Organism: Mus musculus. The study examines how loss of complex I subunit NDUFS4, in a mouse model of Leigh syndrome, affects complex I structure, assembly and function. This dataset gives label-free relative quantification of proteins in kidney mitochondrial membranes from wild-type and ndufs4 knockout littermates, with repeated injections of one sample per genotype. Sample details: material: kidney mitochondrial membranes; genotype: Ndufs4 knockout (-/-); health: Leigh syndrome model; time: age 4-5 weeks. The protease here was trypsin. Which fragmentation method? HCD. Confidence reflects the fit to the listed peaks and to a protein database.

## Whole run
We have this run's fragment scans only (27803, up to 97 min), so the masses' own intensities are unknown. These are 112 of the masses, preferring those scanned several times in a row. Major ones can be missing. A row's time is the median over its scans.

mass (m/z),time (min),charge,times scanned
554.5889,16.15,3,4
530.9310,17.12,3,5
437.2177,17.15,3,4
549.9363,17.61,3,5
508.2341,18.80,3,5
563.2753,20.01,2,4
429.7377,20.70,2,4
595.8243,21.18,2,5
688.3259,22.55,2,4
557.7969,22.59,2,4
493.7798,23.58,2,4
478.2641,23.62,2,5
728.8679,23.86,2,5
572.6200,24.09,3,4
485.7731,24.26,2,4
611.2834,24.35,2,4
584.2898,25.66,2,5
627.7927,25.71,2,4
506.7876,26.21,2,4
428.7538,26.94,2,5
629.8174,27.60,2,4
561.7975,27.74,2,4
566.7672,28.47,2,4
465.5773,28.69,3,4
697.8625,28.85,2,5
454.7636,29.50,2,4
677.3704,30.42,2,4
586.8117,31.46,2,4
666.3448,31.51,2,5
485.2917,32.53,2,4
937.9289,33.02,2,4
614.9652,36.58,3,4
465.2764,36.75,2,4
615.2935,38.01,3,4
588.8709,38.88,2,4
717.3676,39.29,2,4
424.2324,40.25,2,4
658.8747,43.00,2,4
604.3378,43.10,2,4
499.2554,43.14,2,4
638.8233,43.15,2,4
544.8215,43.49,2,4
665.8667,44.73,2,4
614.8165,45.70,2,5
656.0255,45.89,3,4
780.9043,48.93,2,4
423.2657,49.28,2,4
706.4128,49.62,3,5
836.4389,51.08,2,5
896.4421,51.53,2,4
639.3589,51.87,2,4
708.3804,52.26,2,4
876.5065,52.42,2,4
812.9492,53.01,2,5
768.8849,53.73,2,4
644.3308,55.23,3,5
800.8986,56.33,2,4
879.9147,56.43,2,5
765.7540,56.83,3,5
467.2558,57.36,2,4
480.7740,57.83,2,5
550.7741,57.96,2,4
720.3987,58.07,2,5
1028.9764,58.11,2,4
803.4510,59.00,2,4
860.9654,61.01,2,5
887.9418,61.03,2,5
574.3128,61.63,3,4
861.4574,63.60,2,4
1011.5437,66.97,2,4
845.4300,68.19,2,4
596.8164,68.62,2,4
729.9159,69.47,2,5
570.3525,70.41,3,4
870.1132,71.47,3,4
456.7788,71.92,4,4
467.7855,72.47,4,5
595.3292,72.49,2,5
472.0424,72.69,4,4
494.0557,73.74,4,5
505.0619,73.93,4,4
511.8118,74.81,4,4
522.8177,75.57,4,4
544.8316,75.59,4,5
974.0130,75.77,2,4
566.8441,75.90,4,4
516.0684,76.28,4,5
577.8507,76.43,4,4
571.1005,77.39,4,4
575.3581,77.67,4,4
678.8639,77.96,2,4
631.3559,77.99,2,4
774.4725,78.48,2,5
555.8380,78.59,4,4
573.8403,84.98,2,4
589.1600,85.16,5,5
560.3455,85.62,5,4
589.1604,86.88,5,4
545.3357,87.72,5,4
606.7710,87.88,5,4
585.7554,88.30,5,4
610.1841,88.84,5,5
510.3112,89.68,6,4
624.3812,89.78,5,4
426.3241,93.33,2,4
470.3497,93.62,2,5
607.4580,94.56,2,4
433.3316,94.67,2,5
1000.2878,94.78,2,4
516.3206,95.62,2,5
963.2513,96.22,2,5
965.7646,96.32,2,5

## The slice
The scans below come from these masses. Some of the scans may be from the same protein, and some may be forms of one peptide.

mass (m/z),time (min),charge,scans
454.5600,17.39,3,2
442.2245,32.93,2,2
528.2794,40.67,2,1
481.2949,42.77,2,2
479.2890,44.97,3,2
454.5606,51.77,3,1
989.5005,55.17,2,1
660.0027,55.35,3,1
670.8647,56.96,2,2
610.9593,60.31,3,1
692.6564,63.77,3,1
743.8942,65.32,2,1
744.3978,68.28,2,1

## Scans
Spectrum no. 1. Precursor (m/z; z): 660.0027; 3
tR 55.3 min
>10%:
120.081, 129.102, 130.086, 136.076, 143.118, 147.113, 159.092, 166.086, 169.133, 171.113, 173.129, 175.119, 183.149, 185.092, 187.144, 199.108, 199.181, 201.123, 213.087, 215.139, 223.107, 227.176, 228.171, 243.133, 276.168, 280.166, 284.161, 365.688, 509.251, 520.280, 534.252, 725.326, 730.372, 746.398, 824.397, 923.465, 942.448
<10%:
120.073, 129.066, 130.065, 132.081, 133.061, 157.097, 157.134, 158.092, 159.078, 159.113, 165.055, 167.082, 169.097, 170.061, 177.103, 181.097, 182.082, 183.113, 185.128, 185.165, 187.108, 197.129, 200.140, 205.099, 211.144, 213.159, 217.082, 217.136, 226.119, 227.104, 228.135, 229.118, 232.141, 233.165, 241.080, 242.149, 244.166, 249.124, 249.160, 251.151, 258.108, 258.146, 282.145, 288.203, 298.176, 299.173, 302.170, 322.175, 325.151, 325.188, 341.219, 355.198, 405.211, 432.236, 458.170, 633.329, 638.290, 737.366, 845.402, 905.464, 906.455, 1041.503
Putative peptide: SPPWQEVVLPDPVEETR (99%)
Protein: Large ribosomal subunit protein bL21m (Mrpl21, Q9D1N9)
Interpreted peaks: y(6) (730.37) | y(8) (942.45) | y(1) (175.12) | y(6)^2 (365.69) | b(7) (824.40) | b(2) (185.09) | y(2) (276.17) | y(4) (534.25) | b(8) (923.47) | b(6) (725.33) | internal PPWQ (509.25) | W immonium (159.09) | y(5) (633.33) | a(2) (157.10) | y(7) (845.40) | internal PPWQEV (737.37) | y(1)-NH3 (158.09) | y(3) (405.21) | b(8)-H2O (905.46) | internal PPWQE (638.29) | b(3) (282.15) | b(2)-H2O (167.08)

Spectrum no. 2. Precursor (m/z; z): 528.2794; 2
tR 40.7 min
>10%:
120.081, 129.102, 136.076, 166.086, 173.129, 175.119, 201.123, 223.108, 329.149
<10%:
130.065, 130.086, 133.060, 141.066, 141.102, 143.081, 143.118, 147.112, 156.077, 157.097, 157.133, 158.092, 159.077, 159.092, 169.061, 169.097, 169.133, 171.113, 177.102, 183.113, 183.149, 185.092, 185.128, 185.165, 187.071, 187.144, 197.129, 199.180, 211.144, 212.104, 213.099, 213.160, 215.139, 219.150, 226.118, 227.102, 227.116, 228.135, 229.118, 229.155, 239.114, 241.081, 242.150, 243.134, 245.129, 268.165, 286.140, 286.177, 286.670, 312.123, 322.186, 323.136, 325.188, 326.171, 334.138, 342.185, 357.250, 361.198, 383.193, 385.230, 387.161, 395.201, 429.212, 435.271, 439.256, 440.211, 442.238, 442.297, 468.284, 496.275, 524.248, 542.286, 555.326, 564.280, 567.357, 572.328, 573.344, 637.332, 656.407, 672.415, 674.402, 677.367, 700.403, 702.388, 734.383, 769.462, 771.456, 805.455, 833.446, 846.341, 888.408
Putative peptide: THPEVIGVFG (35%); alternatively another sequence or form (65%)
Protein: Mitochondrial import inner membrane translocase subunit Tim21 (Timm21, Q8CCM6), if the peptide is right
Interpreted peaks: F immonium (120.08) | y(2) (223.11) | b(7) (734.38) | internal PEV (326.17) | b(8) (833.45) | b(2) (239.11) | b(5) (564.28) | y(7)-H2O (702.39) | internal PEVIG (496.28) | b(6) (677.37) | a(8) (805.46) | internal PEVI (439.26)

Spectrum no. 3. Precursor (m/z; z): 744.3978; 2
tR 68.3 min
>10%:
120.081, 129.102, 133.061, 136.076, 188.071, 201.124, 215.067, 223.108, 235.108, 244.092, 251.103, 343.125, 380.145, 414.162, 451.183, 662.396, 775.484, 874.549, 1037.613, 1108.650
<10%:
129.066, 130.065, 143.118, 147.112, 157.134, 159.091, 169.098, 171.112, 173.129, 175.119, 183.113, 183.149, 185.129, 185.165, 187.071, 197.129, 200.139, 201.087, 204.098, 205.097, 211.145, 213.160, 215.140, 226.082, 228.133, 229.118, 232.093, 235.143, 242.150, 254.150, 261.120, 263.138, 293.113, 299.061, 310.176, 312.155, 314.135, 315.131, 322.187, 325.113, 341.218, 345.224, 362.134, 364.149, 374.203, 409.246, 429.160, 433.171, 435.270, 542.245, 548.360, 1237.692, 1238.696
Putative peptide: SYEAYVLNIIRF (99%)
Protein: Sodium/potassium-transporting ATPase subunit beta-1 (Atp1b1, P14094)
Interpreted peaks: a(2) (223.11) | F immonium (120.08) | b(2) (251.10) | Y immonium (136.08) | y(6) (775.48) | y(7) (874.55) | y(8) (1037.61) | y(9) (1108.65) | b(3) (380.15) | y(5) (662.40) | internal AY (235.11) | b(4) (451.18) | y(2) (322.19) | internal EA (201.09) | internal LNI (341.22) | b(4)-H2O (433.17) | internal VL (213.16) | y(10) M+1 (1238.70) | y(10) (1237.69) | internal YEA (364.15) | internal LN (228.13) | y(3) (435.27) | b(3)-H2O (362.13) | internal YE (293.11) | internal LN-CO (200.14) | y(4) (548.36) | internal VL-CO (185.17) | internal YV (263.14) | internal YV-CO (235.14)

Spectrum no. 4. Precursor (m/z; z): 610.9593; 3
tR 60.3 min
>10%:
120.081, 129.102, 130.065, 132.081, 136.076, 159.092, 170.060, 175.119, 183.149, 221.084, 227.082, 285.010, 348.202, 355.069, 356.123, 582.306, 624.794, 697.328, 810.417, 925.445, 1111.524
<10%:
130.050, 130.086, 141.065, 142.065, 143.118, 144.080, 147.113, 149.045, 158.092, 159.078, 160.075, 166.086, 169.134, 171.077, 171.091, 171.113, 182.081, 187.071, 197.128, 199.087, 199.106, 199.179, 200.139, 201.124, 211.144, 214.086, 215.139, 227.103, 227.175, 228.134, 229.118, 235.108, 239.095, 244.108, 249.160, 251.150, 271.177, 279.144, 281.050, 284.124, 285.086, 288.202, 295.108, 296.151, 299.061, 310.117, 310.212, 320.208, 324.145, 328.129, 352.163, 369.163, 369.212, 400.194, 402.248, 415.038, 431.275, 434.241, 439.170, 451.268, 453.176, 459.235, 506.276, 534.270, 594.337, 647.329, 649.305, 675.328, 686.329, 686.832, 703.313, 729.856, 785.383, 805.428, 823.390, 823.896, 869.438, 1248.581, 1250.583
Putative peptide: WGEPIHWDLDMYIR (99%)
Protein: NADH dehydrogenase [ubiquinone] 1 beta subcomplex subunit 8, mitochondrial (Ndufb8, Q9D6J5)
Interpreted peaks: W immonium (159.09) | y(8) (1111.52) | y(7) (925.45) | y(4) (582.31) | y(1) (175.12) | Y immonium (136.08) | y(9)^2 (624.79) | y(6) (810.42) | y(5) (697.33) | internal PIH (348.20) | y(9) (1248.58) | y(11)^2 (729.86) | y(3) (451.27) | b(2) (244.11) | y(2) (288.20) | internal GEP (284.12) | y(1)-NH3 (158.09) | y(2)-NH3 (271.18) | y(12)-H2O^2 (785.38) | y(3)-NH3 (434.24) | internal HWD (439.17) | internal PIHWD (649.31)

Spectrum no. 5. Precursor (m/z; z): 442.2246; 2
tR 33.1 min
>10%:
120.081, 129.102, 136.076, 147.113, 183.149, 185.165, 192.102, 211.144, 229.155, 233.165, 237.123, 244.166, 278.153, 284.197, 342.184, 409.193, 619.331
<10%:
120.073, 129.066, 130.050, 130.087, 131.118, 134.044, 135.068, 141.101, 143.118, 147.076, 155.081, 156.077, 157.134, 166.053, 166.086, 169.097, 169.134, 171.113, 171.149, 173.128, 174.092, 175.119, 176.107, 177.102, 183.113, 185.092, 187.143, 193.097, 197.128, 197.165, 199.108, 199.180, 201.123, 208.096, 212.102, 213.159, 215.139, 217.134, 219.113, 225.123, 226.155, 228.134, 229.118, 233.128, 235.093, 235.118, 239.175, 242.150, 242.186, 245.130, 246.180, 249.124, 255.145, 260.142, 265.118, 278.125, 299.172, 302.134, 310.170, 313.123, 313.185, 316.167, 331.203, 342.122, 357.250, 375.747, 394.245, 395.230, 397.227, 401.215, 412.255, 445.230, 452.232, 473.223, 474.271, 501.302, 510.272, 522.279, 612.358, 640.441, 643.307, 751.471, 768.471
Putative peptide: TYPLMMK (95%)
Protein: Sodium/potassium-transporting ATPase subunit beta-1 (Atp1b1, P14094)
Interpreted peaks: a(2) (237.12) | y(1)-H2O (129.10) | Y immonium (136.08) | internal PLM (342.18) | y(5) (619.33) | y(3) (409.19) | y(1) (147.11) | y(2) (278.15) | y(1)-NH3 (130.09) | y(5)^2 (310.17) | y(4) (522.28) | internal PLMM (473.22) | b(2) (265.12) | y(2)-H2O (260.14)

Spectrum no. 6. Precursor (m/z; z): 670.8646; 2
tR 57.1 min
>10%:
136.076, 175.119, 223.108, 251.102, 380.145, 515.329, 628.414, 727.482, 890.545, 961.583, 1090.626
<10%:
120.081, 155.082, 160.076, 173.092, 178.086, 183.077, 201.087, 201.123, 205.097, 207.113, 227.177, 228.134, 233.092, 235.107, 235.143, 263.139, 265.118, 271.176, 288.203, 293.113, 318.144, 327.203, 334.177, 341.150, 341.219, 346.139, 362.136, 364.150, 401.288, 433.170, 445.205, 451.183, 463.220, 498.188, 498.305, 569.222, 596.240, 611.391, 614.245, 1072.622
Relative to scan 3, the neutral mass is about 147.07 Da lighter. The peaks in common include that scan's b(2), b(3) and b(4). Shifted by that mass: that scan's y(2) to 175.12 (y(1) here), y(3) to 288.20 (y(2) here), y(4) to 401.29 (y(3) here), y(5) to 515.33 (y(4) here), y(6) to 628.41 (y(5) here).
Putative peptide: SYEAYVLNIIR (99%)
Protein: Sodium/potassium-transporting ATPase subunit beta-1 (Atp1b1, P14094)
Interpreted peaks: a(2) (223.11) | b(2) (251.10) | y(7) (890.55) | y(8) (961.58) | y(5) (628.41) | y(6) (727.48) | Y immonium (136.08) | y(9) (1090.63) | b(3) (380.15) | y(1) (175.12) | y(4) (515.33) | b(4) (451.18) | internal YEA (364.15) | y(2) (288.20) | internal EA (201.09) | b(4)-H2O (433.17) | internal YE (293.11) | internal LN (228.13) | y(2)-NH3 (271.18) | b(3)-H2O (362.14) | internal LNI (341.22) | internal YV-CO (235.14) | y(3) (401.29) | internal EA-CO (173.09) | internal AY (235.11) | internal VLN (327.20) | internal YEA-H2O (346.14) | y(4)-NH3 (498.31) | internal EA-H2O (183.08) | b(2)-H2O (233.09) | internal YE-CO (265.12) | b(5)-H2O (596.24) | y(9)-H2O (1072.62) | internal YV (263.14) | internal AY-CO (207.11) | internal II (227.18) | y(5)-NH3 (611.39) | internal EAYV (463.22) | b(5) (614.25) | internal AYV (334.18)

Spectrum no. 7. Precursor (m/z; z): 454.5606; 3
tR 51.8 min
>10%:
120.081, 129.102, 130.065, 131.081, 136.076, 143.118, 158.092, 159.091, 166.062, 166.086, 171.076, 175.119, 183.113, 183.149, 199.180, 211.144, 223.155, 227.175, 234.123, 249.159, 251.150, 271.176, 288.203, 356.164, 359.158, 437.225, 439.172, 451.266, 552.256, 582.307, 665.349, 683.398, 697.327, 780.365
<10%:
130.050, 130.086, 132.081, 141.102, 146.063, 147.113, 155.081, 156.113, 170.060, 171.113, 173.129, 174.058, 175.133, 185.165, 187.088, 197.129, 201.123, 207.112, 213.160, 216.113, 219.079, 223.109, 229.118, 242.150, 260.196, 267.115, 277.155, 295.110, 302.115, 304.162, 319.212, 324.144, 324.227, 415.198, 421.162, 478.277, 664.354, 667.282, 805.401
Relative to scan 4, this peptide measures about 469.20 Da lighter. Shared peaks include scan 4's y(1), y(2), y(3), y(4) and y(5).
Putative peptide: IHWDLDMYIR (99%)
Protein: NADH dehydrogenase [ubiquinone] 1 beta subcomplex subunit 8, mitochondrial (Ndufb8, Q9D6J5)
Interpreted peaks: y(3) (451.27) | b(2) (251.15) | y(1) (175.12) | y(2) (288.20) | Y immonium (136.08) | y(4) (582.31) | b(4) (552.26) | y(2)-NH3 (271.18) | W immonium (159.09) | internal YI-CO (249.16) | internal HWD (439.17) | y(5) (697.33) | b(3) (437.23) | y(1)-NH3 (158.09) | b(6) (780.37) | a(2) (223.16) | internal DL-CO (201.12) | internal MY-CO (267.12) | internal DL (229.12) | internal HW (324.14) | internal WDL (415.20) | internal YI (277.16) | internal WD (302.12) | internal MY (295.11)

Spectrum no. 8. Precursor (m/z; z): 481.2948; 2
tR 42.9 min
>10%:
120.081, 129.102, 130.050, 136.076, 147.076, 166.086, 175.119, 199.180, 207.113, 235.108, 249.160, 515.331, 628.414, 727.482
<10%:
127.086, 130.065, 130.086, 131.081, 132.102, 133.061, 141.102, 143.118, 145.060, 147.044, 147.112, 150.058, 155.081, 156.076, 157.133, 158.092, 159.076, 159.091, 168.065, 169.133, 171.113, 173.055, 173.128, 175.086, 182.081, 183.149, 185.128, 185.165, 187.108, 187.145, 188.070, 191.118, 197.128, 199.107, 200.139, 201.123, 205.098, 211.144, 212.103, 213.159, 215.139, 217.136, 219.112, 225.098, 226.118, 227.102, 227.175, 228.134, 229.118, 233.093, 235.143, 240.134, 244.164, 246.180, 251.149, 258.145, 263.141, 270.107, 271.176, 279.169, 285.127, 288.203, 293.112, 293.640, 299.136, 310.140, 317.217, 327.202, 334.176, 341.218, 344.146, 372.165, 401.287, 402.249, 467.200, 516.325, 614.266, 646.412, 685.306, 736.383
Relative to scan 6, this peptide measures about 379.14 Da lighter. Shared peaks include that scan's y(1), y(2), y(3), y(4), y(5) and y(6). Moved by the same mass: that scan's b(5) to 235.11 (b(2) here).
Putative peptide: AYVLNIIR (99%)
Protein: Sodium/potassium-transporting ATPase subunit beta-1 (Atp1b1, P14094)
Interpreted peaks: Y immonium (136.08) | a(2) (207.11) | y(5) (628.41) | b(2) (235.11) | y(6) (727.48) | y(1) (175.12) | y(4) (515.33) | internal II-CO (199.18) | internal YV-CO (235.14) | y(2) (288.20) | internal VL-CO (185.17) | internal LN (228.13) | internal YV (263.14) | internal LN-CO (200.14) | b(3) (334.18) | y(2)-NH3 (271.18) | internal VL (213.16) | y(3) (401.29) | y(1)-NH3 (158.09) | internal LNI (341.22) | internal VLN (327.20) | internal II (227.18)

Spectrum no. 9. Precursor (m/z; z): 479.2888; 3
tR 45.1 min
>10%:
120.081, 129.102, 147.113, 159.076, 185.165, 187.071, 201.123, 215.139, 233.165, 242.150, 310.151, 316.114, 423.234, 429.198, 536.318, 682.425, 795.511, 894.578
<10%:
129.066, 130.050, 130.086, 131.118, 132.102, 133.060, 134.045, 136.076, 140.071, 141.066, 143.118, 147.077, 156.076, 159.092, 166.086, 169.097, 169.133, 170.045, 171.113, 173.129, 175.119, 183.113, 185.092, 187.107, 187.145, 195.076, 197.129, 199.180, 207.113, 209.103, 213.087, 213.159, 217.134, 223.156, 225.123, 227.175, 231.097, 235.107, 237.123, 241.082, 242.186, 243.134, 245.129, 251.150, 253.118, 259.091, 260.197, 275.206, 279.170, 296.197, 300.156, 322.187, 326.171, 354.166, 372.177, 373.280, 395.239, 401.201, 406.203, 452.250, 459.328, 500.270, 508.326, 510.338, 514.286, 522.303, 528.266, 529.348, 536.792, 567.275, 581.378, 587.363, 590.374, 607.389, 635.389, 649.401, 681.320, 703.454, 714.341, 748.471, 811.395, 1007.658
Putative peptide: IGEEIVITAHILK (99%)
Protein: Acyl-coenzyme A thioesterase 13 (Acot13, Q9CQR4)
Interpreted peaks: y(1)-H2O (129.10) | y(6) (682.43) | y(1) (147.11) | y(7) (795.51) | y(8) (894.58) | b(4) (429.20) | b(2) (171.11) | y(1)-NH3 (130.09) | y(4) (510.34) | a(2) (143.12) | y(2) (260.20) | y(3)^2 (187.15) | y(5) (581.38) | y(3) (373.28) | b(3) (300.16) | a(4) (401.20) | y(9) (1007.66) | y(2)-H2O (242.19)

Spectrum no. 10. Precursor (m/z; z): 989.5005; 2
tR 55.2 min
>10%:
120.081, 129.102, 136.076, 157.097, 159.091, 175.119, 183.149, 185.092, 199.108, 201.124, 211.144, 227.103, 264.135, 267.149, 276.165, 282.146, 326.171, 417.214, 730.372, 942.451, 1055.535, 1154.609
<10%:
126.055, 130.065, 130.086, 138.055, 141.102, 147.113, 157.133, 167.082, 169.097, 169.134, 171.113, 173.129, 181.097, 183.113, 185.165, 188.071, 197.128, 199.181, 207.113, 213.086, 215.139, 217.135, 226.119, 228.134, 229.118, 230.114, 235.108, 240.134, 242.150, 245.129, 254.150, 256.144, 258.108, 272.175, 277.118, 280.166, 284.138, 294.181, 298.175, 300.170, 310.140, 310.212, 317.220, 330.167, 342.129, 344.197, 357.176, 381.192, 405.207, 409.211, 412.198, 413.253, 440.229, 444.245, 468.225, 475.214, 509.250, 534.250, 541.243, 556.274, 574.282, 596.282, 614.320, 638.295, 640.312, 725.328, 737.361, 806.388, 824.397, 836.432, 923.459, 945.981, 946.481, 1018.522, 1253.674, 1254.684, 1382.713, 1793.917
Same neutral mass as scan 1, at another charge and at about the same time. Recurring here: that scan's b(7), b(8), y(1), y(2), y(3), y(4), y(6) and y(8).
Putative peptide: SPPWQEVVLPDPVEETR (99%)
Protein: Large ribosomal subunit protein bL21m (Mrpl21, Q9D1N9)
Interpreted peaks: y(6) (730.37) | a(2) (157.10) | internal LP-CO (183.15) | y(8) (942.45) | b(2) (185.09) | internal LP (211.14) | y(9) (1055.54) | y(10) (1154.61) | y(2) (276.17) | b(3) (282.15) | W immonium (159.09) | internal EV-CO (201.12) | y(1) (175.12) | internal LPD (326.17) | b(3)-H2O (264.14) | internal PPWQ (509.25) | internal PWQ (412.20) | internal PW-CO (256.14) | internal PW (284.14) | internal PPWQE (638.30) | y(11) M+1 (1254.68) | y(12) (1382.71) | internal PD (213.09) | y(16)^2 M+1 (946.48) | b(4) (468.23) | b(5) (596.28) | internal PPW (381.19) | b(8) (923.46) | internal PPWQEV (737.36) | b(7) (824.40) | b(6) (725.33) | y(11) (1253.67) | internal EV (229.12) | internal PWQE (541.24) | internal PWQEV (640.31) | y(3) (405.21) | internal VLP (310.21) | y(16)^2 (945.98) | internal QEV (357.18) | y(15) (1793.92) | internal PV-CO (169.13) | internal PV (197.13) | internal QE-CO (230.11) | internal QE (258.11) | a(4) (440.23) | b(9)-H2O (1018.52) | b(7)-H2O (806.39) | a(3) (254.15) | y(4) (534.25) | b(2)-H2O (167.08) | internal PDPV (409.21) | internal PDP (310.14)

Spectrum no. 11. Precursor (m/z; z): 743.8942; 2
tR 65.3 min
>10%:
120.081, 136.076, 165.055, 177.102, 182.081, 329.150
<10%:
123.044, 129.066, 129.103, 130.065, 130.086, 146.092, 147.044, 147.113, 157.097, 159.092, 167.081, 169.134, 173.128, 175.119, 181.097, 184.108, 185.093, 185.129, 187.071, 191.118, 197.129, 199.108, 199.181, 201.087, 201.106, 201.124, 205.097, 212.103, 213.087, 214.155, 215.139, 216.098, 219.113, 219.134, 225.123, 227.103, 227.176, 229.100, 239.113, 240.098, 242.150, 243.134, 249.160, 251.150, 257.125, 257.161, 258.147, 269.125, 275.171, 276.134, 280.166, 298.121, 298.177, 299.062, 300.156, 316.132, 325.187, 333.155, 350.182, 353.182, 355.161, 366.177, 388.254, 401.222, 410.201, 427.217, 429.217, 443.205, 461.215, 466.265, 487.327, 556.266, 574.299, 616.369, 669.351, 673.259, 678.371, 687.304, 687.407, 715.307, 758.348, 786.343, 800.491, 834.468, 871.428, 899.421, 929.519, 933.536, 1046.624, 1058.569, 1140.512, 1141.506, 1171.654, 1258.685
Putative peptide: MPSLEELAEVLQK (90%)
Protein: Ester hydrolase C11orf54 homolog (Q91V76)
Interpreted peaks: y(1)-H2O (129.10) | y(3) (388.25) | y(6) (687.41) | b(3) (316.13) | y(2)-NH3 (258.15) | a(4) (401.22) | b(2) (229.10) | y(1) (147.11) | y(4) (487.33) | y(9) (1058.57) | y(1)-NH3 (130.09) | y(8) (929.52) | y(2) (275.17) | a(2) (201.11) | y(7) (800.49) | y(11) (1258.69) | y(12)^2 (678.37) | y(10) (1171.65) | y(5) (616.37) | b(4) (429.22) | b(3)-H2O (298.12) | b(8) (871.43) | b(6) (687.30) | y(2)-H2O (257.16)

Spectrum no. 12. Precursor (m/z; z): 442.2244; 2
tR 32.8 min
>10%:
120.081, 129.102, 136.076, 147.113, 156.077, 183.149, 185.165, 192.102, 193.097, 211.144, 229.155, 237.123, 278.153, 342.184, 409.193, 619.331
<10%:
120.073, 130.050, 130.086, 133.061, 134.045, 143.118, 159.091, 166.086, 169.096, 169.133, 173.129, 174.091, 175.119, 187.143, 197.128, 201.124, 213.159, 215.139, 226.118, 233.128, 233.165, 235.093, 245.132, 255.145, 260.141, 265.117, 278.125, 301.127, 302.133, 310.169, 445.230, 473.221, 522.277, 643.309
The same precursor as scan 5 and at about the same time. The peaks in common include that scan's b(2), y(1), y(2), y(3), y(4), y(5) and y(5)^2.
Putative peptide: TYPLMMK (98%)
Protein: Sodium/potassium-transporting ATPase subunit beta-1 (Atp1b1, P14094)
Interpreted peaks: a(2) (237.12) | Y immonium (136.08) | y(1)-H2O (129.10) | internal PLM (342.18) | y(5) (619.33) | y(3) (409.19) | y(1) (147.11) | y(2) (278.15) | y(5)^2 (310.17) | y(4) (522.28) | y(1)-NH3 (130.09) | b(2) (265.12) | internal PLMM (473.22) | y(2)-H2O (260.14)

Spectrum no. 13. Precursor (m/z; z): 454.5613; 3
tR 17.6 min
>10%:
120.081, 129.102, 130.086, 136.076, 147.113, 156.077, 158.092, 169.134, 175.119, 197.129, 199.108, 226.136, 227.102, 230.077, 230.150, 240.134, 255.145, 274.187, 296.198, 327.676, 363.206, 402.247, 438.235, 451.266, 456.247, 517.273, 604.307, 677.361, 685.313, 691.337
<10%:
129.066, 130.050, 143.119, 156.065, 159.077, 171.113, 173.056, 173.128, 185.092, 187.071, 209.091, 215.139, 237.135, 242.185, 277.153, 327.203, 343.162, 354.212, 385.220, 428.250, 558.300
Putative peptide: GGDPTKEPEPVVH (99%)
Protein: NADH dehydrogenase [ubiquinone] 1 beta subcomplex subunit 8, mitochondrial (Ndufb8, Q9D6J5)
Interpreted peaks: y(1) (156.08) | y(2) (255.15) | y(4) (451.27) | internal PTKE (456.25) | b(3) (230.08) | y(4)^2 (226.14) | b(7) (685.31) | y(6) (677.36) | internal PVV (296.20) | y(3) (354.21) | y(2)-H2O (237.14) | b(7)^2 (343.16) | internal PTK (327.20)

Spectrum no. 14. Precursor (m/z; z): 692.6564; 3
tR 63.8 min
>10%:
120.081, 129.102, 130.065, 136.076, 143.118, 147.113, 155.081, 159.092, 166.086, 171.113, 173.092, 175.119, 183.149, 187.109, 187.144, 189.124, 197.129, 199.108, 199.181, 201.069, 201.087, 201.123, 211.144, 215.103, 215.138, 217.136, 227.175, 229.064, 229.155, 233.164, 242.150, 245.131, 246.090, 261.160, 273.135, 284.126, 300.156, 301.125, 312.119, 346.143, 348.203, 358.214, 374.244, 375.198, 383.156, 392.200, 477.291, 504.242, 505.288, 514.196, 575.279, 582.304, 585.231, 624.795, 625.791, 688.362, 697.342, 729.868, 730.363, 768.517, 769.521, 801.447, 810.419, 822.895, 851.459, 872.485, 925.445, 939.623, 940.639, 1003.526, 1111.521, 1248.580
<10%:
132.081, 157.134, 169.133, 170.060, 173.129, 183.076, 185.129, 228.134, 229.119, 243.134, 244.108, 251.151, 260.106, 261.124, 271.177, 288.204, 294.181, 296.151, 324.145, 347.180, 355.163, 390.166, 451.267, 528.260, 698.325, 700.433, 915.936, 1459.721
Relative to scan 4, this peptide measures about 245.09 Da heavier. Shared peaks include scan 4's y(3), y(4), y(6), y(7), y(8), y(9), y(9)^2 and y(11)^2.
Putative peptide: MNWGEPIHWDLDMYIR (99%)
Protein: NADH dehydrogenase [ubiquinone] 1 beta subcomplex subunit 8, mitochondrial (Ndufb8, Q9D6J5)
Interpreted peaks: W immonium (159.09) | y(1) (175.12) | y(8) (1111.52) | y(9)^2 (624.80) | Y immonium (136.08) | b(2) (246.09) | y(4) (582.30) | y(7) (925.45) | y(6) (810.42) | b(2)-NH3 (229.06) | y(11)^2 M+1 (730.36) | y(9) (1248.58) | y(11)^2 (729.87) | internal PIH (348.20) | internal GEP (284.13) | y(13)^2 (822.90) | y(2) (288.20) | y(3) (451.27) | y(2)-NH3 (271.18) | y(14)^2 (915.94)

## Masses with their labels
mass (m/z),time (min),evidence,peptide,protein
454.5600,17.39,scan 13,GGDPTKEPEPVVH,Ndufb8
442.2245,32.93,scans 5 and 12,TYPLMMK,Atp1b1
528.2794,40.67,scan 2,THPEVIGVFG (only a guess),"Timm21, if the peptide is right"
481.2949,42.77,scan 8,AYVLNIIR,Atp1b1
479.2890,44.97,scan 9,IGEEIVITAHILK,Acot13
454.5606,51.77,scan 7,IHWDLDMYIR,Ndufb8
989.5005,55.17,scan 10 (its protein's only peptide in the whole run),SPPWQEVVLPDPVEETR,Mrpl21 (rests on one peptide)
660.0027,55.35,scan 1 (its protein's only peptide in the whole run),SPPWQEVVLPDPVEETR,Mrpl21 (rests on one peptide)
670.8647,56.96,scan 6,SYEAYVLNIIR,Atp1b1
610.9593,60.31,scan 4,WGEPIHWDLDMYIR,Ndufb8
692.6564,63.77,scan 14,MNWGEPIHWDLDMYIR,Ndufb8
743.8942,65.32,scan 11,MPSLEELAEVLQK,Ester hydrolase C11orf54 homolog (Q91V76)
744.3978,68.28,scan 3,SYEAYVLNIIRF,Atp1b1

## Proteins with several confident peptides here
- Scans 3, 5, 6, 8 and 12: 4 peptides of Sodium/potassium-transporting ATPase subunit beta-1 (Atp1b1, P14094). These scans cover residues 97-108 and 198-204 of its 304 residues.
- Scans 4, 7, 13 and 14: 4 peptides of NADH dehydrogenase [ubiquinone] 1 beta subcomplex subunit 8, mitochondrial (Ndufb8, Q9D6J5). These scans cover residues 99-114 and 171-183 of its 186 residues.